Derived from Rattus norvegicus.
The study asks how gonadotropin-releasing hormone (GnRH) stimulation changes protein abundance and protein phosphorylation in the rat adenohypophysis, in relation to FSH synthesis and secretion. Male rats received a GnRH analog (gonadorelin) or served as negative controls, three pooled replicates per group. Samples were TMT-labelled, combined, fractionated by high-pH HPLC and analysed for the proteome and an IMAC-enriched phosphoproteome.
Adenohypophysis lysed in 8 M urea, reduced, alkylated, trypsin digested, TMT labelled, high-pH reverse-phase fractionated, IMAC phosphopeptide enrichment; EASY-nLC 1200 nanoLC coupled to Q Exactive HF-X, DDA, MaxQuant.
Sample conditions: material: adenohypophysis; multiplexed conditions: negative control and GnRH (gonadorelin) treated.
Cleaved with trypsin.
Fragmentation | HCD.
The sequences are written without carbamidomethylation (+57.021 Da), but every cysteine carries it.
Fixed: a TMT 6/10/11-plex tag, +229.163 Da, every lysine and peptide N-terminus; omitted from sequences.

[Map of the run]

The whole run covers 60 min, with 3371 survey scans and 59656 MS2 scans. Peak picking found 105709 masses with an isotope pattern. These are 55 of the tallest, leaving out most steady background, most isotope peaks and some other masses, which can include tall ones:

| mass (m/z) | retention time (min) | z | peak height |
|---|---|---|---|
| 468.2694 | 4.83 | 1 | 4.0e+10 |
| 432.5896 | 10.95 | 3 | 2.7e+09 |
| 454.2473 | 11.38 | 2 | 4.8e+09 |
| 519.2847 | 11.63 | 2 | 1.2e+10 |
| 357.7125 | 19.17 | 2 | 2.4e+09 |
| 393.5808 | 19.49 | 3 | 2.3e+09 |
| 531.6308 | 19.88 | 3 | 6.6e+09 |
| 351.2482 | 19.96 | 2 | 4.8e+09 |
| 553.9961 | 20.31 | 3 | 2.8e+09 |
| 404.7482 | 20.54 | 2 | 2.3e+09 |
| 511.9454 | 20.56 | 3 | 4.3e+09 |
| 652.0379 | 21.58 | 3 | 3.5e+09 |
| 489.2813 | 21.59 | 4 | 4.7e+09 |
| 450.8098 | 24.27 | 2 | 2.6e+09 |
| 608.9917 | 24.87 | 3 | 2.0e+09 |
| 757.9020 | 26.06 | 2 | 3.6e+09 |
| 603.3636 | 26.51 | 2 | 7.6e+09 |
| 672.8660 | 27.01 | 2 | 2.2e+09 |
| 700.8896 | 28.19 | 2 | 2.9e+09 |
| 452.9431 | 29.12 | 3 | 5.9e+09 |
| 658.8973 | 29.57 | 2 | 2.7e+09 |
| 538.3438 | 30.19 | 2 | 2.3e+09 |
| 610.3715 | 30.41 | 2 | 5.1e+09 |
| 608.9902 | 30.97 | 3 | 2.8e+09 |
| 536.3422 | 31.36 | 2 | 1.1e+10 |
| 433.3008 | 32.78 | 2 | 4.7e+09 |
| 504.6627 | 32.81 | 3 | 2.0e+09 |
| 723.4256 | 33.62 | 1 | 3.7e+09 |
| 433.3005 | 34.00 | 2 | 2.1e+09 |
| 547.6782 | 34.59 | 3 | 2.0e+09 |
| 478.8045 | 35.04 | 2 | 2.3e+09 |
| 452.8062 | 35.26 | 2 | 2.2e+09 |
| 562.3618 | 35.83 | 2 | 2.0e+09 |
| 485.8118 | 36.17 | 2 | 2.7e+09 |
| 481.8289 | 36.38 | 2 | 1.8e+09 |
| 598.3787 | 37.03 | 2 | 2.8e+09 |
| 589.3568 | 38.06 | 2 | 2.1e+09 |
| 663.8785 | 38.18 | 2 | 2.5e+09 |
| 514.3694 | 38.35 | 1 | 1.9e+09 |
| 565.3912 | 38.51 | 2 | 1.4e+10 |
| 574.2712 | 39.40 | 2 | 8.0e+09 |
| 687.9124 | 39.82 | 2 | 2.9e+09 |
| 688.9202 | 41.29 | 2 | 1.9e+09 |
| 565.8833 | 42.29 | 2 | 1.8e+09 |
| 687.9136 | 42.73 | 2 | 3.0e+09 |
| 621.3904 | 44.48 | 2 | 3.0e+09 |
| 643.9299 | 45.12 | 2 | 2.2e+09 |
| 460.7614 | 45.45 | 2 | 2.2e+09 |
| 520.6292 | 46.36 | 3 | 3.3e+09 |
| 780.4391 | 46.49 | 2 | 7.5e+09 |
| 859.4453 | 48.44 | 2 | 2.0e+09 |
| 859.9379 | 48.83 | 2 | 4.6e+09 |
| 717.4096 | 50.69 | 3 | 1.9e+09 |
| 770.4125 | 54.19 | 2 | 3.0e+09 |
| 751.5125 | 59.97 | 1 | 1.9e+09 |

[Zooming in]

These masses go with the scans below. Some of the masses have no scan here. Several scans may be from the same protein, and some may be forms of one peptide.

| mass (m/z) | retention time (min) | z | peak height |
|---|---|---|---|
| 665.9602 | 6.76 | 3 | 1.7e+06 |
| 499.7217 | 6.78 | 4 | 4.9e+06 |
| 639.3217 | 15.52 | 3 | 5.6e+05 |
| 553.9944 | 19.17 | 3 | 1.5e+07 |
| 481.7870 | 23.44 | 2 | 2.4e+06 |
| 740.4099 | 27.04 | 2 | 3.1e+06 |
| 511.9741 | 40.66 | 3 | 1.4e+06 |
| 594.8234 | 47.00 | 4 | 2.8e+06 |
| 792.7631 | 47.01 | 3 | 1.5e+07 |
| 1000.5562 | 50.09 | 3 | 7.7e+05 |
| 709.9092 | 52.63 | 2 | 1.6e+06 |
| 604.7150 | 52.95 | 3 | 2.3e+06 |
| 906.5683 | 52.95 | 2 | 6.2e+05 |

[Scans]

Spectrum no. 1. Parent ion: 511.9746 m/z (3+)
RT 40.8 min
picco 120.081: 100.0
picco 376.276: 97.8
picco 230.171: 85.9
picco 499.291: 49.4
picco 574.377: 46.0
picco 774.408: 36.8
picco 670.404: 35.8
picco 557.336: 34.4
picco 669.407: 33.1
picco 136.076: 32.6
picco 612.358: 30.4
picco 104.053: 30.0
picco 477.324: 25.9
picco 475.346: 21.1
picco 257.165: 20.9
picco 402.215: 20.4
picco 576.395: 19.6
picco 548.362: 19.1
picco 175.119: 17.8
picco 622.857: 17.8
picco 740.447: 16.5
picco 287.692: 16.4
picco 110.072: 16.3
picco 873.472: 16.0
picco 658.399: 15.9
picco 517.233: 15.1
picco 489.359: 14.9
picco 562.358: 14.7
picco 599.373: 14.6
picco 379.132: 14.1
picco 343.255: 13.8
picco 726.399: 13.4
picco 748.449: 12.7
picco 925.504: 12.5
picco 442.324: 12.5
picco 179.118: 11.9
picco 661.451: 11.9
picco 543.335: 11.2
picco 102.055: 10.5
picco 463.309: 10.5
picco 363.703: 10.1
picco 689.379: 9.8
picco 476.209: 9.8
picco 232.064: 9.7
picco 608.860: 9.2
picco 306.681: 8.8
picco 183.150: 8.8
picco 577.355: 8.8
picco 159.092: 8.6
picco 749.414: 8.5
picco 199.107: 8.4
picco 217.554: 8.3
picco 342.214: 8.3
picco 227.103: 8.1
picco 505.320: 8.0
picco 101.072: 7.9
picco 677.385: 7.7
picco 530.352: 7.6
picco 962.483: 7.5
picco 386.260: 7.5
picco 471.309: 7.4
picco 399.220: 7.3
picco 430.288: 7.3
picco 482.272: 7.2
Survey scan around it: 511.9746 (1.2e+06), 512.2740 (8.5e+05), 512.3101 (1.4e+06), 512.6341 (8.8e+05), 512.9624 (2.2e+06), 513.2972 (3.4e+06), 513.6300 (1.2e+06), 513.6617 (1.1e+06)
Peptide call: VIDCGVLATK (0.85); else anything else (0.15)
From: peptidylprolyl isomerase (Nktr, A0A8I6A540)
Ions assigned: 376.28 y1, 230.17 tag ion, 774.41 b5, 477.32 y2, 548.36 y3, 873.47 b6, 442.32 b2, 661.45 y4, 530.35 y3-H2O

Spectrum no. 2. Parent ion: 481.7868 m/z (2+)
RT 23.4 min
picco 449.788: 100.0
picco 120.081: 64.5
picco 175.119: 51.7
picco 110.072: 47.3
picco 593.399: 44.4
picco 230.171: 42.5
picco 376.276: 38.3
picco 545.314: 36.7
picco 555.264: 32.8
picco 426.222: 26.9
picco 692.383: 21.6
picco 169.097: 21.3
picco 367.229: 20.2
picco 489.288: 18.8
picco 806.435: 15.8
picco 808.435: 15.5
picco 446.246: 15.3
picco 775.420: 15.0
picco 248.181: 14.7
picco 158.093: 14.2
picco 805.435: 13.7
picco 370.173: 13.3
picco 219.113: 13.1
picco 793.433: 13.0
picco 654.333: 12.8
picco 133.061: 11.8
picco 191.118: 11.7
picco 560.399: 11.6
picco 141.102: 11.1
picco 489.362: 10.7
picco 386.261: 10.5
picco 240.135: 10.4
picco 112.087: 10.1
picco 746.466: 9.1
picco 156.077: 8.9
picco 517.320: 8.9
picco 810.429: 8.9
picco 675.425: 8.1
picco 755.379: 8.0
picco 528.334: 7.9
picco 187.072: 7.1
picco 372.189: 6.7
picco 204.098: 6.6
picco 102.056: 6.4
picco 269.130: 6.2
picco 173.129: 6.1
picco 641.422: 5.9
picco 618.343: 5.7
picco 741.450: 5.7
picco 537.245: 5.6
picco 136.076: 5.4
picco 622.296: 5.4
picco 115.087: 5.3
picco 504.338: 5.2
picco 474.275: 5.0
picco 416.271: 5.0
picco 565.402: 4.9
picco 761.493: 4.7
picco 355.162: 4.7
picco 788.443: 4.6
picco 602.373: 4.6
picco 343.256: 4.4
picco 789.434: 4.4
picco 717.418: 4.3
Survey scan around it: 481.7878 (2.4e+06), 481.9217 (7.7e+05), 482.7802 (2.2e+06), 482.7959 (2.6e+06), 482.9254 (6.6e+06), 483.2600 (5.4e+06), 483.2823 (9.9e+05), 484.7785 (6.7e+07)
Peptide call: unassigned

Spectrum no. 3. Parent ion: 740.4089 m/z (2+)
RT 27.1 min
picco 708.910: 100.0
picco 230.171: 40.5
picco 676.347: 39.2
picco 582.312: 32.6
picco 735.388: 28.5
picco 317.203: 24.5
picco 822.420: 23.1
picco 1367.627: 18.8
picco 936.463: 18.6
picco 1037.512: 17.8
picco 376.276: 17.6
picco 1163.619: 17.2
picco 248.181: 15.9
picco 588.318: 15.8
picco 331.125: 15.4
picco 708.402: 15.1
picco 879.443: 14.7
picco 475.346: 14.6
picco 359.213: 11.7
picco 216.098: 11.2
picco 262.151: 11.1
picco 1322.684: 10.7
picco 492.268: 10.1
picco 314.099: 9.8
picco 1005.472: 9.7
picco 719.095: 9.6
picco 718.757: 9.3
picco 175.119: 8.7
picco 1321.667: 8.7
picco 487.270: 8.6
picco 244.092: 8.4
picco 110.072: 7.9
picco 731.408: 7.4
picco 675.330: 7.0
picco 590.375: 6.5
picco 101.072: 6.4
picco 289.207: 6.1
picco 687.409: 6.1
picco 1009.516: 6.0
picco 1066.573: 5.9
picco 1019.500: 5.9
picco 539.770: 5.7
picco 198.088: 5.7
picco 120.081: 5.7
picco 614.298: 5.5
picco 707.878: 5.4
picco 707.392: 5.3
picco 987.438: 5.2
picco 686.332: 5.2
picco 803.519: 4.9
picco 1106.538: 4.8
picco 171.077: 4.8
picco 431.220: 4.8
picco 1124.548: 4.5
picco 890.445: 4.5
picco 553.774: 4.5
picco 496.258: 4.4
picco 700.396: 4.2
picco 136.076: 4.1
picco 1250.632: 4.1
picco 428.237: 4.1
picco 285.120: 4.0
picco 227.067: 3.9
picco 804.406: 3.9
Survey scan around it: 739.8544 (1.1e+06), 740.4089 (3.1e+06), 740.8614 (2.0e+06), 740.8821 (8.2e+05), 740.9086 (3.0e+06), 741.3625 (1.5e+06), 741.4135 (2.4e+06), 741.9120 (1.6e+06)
Peptide call: SPPYTDDVK (0.99)
From: Zinc finger, SWIM-type containing 8 (Zswim8, A0A8I6B124)
Ions assigned: 230.17 tag ion, 582.31 y8++, 317.20 b1, 376.28 y1, 1163.62 y8, 475.35 y2, 1005.47 b7, 731.41 precursor-H2O++, 590.38 y3, 289.21 a1, 1066.57 y7, 890.45 b6, 136.08 immonium Y

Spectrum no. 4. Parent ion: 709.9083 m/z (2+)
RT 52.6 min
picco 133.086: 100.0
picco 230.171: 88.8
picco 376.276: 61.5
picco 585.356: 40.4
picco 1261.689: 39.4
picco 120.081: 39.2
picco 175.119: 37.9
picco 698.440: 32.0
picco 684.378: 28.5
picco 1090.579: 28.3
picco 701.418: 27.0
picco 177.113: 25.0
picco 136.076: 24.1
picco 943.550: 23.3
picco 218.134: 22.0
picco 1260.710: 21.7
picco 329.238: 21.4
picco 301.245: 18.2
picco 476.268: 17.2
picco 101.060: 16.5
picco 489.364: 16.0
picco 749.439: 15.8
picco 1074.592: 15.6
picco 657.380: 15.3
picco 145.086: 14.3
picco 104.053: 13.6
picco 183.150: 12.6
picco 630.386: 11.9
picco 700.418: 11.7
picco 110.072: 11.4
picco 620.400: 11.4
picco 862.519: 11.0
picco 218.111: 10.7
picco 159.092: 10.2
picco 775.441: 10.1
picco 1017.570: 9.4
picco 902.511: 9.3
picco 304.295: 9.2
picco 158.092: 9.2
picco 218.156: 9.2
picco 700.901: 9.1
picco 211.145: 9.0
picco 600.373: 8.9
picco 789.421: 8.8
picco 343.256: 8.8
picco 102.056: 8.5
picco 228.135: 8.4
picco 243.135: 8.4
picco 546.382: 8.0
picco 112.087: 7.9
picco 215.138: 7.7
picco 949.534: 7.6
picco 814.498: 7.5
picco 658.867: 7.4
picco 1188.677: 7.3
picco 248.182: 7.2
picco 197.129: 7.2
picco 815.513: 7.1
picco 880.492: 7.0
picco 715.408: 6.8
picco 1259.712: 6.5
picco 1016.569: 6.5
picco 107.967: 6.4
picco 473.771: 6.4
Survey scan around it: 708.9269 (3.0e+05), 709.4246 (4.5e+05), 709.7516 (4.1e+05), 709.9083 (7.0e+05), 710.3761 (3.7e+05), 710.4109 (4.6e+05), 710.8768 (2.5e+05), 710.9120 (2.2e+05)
Peptide call: VGMLALEMLGR (0.99)
From: Zinc finger, SWIM-type containing 8 (Zswim8, A0A8I6B124)
Ions assigned: 230.17 tag ion, 175.12 y1, 1090.58 y10, 701.42 b5, 943.55 b7, 329.24 b1, 301.25 a1, 476.27 y4, 1074.59 b8, 104.05 immonium M, 630.39 b4, 902.51 y8, 158.09 y1-NH3, 700.90 precursor-H2O++, 789.42 y7, 102.06 immonium E, 112.09 immonium R-NH3, 814.50 b6

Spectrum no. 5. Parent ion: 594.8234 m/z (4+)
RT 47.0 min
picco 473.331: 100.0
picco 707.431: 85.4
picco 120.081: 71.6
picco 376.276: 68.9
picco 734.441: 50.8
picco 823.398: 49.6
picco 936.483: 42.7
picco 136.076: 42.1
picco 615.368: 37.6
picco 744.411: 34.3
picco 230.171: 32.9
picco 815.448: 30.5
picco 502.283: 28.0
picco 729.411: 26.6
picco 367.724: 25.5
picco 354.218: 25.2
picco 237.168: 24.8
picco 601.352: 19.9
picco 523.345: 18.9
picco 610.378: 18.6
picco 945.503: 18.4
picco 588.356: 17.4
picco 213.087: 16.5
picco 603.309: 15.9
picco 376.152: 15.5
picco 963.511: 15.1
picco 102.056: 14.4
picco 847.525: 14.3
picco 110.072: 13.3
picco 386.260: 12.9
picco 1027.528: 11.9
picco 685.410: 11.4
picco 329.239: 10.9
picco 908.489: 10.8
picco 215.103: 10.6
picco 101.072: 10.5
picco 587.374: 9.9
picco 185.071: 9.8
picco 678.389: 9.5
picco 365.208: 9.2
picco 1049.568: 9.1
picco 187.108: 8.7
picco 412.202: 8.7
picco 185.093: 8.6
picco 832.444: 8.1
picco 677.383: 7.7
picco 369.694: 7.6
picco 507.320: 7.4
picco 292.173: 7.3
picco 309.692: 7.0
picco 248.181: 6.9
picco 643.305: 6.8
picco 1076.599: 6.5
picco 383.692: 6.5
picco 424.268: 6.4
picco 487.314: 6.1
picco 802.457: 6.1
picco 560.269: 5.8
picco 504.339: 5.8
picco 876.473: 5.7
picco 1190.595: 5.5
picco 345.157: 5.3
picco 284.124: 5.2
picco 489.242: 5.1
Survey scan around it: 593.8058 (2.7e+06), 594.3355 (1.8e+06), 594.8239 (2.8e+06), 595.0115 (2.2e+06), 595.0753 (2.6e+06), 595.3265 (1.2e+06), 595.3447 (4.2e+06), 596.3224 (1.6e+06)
Peptide call: NTGIEAPDYLATVDVDPK (0.99)
From: Methanethiol oxidase (Selenbp1, Q8VIF7)
Ions assigned: 473.33 y2, 376.28 y1, 136.08 immonium Y, 615.37 b4, 744.41 b5, 230.17 tag ion, 815.45 b6, 502.28 b3, 237.17 y2++, 588.36 y3, 376.15 int. PDY, 102.06 immonium E, 1027.53 b8, 587.37 a4, 802.46 y5, 560.27 int. PDYLA, 1190.60 b9, 284.12 int. APD

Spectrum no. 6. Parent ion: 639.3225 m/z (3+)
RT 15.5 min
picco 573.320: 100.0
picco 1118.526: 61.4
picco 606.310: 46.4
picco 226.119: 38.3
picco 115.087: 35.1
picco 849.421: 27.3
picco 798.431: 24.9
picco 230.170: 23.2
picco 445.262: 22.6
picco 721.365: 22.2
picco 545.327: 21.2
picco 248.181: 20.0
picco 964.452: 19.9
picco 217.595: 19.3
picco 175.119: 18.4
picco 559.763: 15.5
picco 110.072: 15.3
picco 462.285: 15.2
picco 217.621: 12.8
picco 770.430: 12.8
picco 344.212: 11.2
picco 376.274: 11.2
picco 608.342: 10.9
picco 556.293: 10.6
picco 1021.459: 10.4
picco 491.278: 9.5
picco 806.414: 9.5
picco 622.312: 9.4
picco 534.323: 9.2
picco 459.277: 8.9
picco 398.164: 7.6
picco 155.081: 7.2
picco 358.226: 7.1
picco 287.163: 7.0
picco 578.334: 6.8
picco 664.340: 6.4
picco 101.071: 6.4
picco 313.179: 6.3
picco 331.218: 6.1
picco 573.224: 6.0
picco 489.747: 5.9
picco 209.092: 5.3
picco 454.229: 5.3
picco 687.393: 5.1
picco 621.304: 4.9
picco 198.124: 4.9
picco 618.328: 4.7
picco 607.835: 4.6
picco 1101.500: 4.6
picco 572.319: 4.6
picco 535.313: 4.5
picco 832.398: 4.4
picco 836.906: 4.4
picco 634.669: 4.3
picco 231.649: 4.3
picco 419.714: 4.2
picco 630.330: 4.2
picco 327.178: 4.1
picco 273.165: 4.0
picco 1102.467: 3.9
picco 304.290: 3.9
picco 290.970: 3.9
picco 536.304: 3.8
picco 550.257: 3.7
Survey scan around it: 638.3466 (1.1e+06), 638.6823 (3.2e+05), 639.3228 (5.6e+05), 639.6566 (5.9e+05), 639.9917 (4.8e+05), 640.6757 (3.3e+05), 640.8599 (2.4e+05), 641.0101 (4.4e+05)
Peptide call: TNQPQPGN[+0.9840]QGPQTYR (0.98)
From: RING-type E3 ubiquitin-protein ligase PPIL2 (Ppil2, A6JSN3)
Ions assigned: 573.32 b3, 1118.53 y10, 226.12 int. QP, 849.42 y7, 798.43 b5, 230.17 tag ion, 445.26 b2, 721.37 y6, 545.33 a3, 964.45 y8, 175.12 y1, 559.76 y10++, 556.29 b3-NH3, 1021.46 y9, 398.16 int. QPGN[+0.9840], 155.08 int. PG, 664.34 y5, 101.07 immonium Q, 331.22 b1, 198.12 int. QP-CO, 1101.50 y10-NH3, 832.40 y7-NH3, 550.26 y4-NH3

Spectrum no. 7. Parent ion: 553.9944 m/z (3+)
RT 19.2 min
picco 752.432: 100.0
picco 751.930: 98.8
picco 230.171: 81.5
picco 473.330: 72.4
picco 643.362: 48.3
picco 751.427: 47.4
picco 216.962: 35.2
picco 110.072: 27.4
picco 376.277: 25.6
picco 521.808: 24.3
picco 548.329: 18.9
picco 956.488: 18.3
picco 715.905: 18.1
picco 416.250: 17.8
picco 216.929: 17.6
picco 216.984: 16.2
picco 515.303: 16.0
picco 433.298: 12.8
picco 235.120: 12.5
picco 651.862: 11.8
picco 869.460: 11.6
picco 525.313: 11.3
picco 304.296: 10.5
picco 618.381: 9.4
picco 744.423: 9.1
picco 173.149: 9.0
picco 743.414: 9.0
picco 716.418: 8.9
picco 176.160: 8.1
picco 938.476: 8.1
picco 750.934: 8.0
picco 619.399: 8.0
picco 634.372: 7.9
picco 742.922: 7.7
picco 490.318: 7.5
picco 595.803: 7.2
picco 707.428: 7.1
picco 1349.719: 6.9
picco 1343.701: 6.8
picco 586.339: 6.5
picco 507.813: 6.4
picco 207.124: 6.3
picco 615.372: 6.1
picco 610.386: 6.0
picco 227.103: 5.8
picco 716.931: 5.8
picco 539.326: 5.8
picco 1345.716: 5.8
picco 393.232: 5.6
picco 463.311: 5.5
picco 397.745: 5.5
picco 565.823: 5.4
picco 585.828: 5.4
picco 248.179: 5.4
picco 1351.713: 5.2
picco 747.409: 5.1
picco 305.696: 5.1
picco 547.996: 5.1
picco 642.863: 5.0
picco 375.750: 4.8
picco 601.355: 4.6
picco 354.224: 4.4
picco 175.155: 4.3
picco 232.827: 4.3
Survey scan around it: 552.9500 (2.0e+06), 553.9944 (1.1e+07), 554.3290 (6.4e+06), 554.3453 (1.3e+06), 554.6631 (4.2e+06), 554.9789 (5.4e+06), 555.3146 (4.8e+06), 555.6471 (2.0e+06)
Peptide call: YKYEQNK (0.90)
From: Guanine nucleotide-binding protein subunit alpha-11 (Gna11, Q9JID2)
Ions assigned: 230.17 tag ion, 376.28 y1, 521.81 b4++, 548.33 precursor-NH3+++, 618.38 y3, 634.37 y6++, 490.32 y2, 393.23 b1, 585.83 b5++, 747.41 y4, 548.00 precursor-H2O+++, 642.86 b6++, 375.75 b2++, 601.36 y3-NH3
Probably mixed in: GLDQPESPHPK (3+), giving 473.33 y2, 515.30 b3, 610.39 y3, 643.36 b4, 869.46 b6, 956.49 b7

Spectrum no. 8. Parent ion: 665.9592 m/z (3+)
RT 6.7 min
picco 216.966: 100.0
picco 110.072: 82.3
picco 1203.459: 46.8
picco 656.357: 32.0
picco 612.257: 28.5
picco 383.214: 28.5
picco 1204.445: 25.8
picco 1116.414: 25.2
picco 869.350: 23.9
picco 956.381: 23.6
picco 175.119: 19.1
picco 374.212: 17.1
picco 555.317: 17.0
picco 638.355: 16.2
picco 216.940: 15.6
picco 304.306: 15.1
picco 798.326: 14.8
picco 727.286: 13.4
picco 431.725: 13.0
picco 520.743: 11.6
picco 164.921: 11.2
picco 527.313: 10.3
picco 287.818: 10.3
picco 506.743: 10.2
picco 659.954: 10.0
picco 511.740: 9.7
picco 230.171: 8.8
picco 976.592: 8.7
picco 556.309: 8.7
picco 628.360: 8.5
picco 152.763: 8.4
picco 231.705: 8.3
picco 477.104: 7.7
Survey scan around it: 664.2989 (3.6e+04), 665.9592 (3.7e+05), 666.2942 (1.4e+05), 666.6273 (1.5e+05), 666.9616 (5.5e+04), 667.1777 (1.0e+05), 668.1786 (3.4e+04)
Peptide call: STHTHSCSAADCYNR (0.99)
From: RCG31730, isoform CRA_b (rCG_31730, A6JNL8)
Ions assigned: 110.07 immonium H, 1203.46 y10, 656.36 b4, 612.26 y4, 1116.41 y9, 869.35 y7, 956.38 y8, 175.12 y1, 555.32 b3, 638.36 b4-H2O, 798.33 y6, 727.29 y5, 431.73 b6-H2O++, 520.74 b7++, 527.31 a3, 659.95 precursor-H2O+++, 511.74 b7-H2O++, 230.17 tag ion, 628.36 a4

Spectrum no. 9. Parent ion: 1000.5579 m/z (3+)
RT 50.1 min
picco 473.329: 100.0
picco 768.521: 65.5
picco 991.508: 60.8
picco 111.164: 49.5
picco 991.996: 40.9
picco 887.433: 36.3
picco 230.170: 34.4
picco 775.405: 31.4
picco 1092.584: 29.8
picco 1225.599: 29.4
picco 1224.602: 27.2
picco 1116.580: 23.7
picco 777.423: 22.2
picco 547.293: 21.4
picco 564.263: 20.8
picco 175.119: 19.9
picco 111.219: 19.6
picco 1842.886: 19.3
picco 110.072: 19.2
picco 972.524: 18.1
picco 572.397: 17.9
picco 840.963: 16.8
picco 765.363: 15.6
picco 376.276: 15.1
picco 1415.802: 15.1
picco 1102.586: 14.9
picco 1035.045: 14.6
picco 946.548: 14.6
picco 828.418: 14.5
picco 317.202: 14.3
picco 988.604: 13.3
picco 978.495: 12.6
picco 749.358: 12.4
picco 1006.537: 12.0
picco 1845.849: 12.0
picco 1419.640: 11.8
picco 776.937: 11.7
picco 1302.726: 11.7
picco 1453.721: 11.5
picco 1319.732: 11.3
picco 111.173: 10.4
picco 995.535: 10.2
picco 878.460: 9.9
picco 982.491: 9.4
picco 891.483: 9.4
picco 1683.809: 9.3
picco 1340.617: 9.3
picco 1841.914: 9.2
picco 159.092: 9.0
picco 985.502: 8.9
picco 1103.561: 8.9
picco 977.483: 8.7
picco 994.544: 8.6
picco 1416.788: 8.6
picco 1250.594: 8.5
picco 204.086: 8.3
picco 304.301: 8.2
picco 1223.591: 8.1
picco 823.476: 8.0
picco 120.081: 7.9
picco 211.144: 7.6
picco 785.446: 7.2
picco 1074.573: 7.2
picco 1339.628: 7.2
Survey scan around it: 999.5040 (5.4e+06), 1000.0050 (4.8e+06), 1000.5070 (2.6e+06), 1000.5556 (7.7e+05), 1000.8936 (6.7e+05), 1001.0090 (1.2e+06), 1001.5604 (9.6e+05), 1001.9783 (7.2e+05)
Peptide call: EYQDLLTPLLHQTTEGYPVVPK (0.99)
From: Phosphorylase b kinase regulatory subunit (Phkb, Q5RKH5)
Ions assigned: 473.33 y2, 768.52 y5, 230.17 tag ion, 1092.58 b7, 1116.58 b17++, 110.07 immonium H, 572.40 y3, 840.96 b12++, 765.36 b4, 376.28 y1, 1415.80 b10, 1035.05 b16++, 988.60 y7, 1006.54 b15++, 776.94 b11++, 1302.73 b9, 1319.73 y10, 878.46 b5, 891.48 b13++, 994.54 precursor-H2O+++, 1074.57 b7-H2O

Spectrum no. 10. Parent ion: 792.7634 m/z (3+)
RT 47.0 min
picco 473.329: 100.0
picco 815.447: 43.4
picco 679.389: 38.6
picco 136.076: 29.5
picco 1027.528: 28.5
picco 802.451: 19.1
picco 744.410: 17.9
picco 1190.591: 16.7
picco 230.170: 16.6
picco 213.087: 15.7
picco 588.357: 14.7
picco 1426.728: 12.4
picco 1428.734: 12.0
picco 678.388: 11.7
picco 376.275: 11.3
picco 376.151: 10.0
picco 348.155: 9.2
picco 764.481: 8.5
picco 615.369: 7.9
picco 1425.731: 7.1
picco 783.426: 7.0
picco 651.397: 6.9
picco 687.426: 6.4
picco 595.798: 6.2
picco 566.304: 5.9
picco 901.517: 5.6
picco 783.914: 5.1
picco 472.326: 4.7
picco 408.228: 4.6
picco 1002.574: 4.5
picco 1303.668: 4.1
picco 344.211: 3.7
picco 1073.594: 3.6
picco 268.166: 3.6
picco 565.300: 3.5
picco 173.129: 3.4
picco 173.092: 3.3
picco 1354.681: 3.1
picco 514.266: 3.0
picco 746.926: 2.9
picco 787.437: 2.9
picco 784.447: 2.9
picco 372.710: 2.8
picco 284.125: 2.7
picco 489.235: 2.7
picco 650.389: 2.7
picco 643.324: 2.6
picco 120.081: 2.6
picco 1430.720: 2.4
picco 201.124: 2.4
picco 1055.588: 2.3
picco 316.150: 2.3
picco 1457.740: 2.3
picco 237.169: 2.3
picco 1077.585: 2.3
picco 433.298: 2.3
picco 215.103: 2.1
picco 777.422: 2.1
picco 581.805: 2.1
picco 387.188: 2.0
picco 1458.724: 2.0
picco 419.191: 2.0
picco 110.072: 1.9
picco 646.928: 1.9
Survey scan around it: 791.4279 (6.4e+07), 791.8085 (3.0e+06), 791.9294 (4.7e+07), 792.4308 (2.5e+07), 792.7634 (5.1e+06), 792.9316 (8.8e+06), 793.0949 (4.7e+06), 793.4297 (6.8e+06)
Same neutral mass as scan 5, at another charge and at about the same time. The peaks in common include scan 5's b6, b8, b9, y1, y2, y2++, y3 and y5.
Peptide call: NTGIEAPDYLATVDVDPK (0.99)
From: Methanethiol oxidase (Selenbp1, Q8VIF7)
Ions assigned: 473.33 y2, 815.45 b6, 136.08 immonium Y, 1027.53 b8, 802.45 y5, 744.41 b5, 1190.59 b9, 230.17 tag ion, 213.09 int. PD, 588.36 y3, 376.28 y1, 376.15 int. PDY, 615.37 b4, 687.43 y4, 901.52 y6, 1002.57 y7, 1303.67 b10, 344.21 b1, 1073.59 y8, 173.13 int. TV-CO, 173.09 int. AT, 784.45 y5-H2O, 284.13 int. APD, 489.24 int. PDYL, 201.12 int. TV, 1055.59 y8-H2O, 316.15 int. TVD, 1457.74 b12-H2O, 237.17 y2++, 215.10 int. VD, 387.19 int. ATVD, 1458.72 b12-NH3

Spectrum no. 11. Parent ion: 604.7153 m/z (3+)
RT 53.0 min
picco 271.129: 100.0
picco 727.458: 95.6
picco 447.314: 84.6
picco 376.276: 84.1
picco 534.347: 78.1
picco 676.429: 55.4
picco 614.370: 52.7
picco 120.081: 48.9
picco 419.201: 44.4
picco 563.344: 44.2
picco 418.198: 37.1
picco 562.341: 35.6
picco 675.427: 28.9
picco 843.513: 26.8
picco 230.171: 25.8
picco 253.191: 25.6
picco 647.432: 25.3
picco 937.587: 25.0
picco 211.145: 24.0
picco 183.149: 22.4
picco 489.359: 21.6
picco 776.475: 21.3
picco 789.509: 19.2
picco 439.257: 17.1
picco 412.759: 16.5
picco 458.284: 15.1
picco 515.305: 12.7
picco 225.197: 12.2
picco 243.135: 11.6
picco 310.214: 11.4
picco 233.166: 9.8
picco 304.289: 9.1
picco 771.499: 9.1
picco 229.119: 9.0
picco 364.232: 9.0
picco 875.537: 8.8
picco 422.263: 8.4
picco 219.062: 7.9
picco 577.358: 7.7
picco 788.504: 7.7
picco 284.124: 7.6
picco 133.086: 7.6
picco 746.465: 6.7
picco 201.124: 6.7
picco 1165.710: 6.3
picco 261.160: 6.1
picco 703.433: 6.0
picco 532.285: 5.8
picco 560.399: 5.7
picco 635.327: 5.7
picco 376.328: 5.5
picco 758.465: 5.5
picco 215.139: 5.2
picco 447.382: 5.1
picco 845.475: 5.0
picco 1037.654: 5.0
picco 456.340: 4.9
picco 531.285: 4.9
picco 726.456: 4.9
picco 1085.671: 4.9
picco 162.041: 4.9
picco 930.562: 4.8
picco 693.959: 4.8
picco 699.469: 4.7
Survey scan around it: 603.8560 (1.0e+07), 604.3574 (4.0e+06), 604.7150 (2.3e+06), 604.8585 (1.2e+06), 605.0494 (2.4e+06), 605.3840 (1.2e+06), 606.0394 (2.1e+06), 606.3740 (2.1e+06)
Peptide call: DGLVIPLVELSAK (0.98)
From: Zinc finger, SWIM-type containing 8 (Zswim8, A0A8I6B124)
Ions assigned: 727.46 b5, 447.31 y2, 376.28 y1, 534.35 y3, 614.37 b4, 230.17 tag ion, 647.43 y4, 937.59 b7, 776.48 y5, 439.26 int. PLVE, 515.31 b3, 310.21 int. VIP, 875.54 y6, 1165.71 b9, 758.47 y5-H2O, 1085.67 y8

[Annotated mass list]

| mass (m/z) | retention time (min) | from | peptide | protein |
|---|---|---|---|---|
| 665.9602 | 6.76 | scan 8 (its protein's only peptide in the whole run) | STHTHSCSAADCYNR | RCG31730, isoform CRA_b (A6JNL8) (rests on one peptide) |
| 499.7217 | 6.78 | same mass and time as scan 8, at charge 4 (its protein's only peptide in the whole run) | STHTHSCSAADCYNR | RCG31730, isoform CRA_b (A6JNL8) (rests on one peptide) |
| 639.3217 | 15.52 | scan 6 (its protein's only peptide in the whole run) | TNQPQPGN[+0.9840]QGPQTYR | Ppil2 (rests on one peptide) |
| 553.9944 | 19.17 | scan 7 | YKYEQNK | Gna11 |
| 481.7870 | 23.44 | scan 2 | unknown | - |
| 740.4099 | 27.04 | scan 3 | SPPYTDDVK | Zswim8 |
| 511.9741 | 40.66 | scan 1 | VIDCGVLATK | Nktr |
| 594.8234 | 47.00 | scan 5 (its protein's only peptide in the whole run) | NTGIEAPDYLATVDVDPK | Selenbp1 (rests on one peptide) |
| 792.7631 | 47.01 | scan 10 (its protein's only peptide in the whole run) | NTGIEAPDYLATVDVDPK | Selenbp1 (rests on one peptide) |
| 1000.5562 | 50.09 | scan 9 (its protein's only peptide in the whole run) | EYQDLLTPLLHQTTEGYPVVPK | Phkb (rests on one peptide) |
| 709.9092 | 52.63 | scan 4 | VGMLALEMLGR | Zswim8 |
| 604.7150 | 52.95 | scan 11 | DGLVIPLVELSAK | Zswim8 |
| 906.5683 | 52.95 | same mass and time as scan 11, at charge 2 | DGLVIPLVELSAK | Zswim8 |

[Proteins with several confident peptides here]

- Scans 3, 4 and 11: 3 peptides of Zinc finger, SWIM-type containing 8 (Zswim8, A0A8I6B124). These scans cover residues 70-82, 1672-1682 and 1695-1703 of its 1839 residues.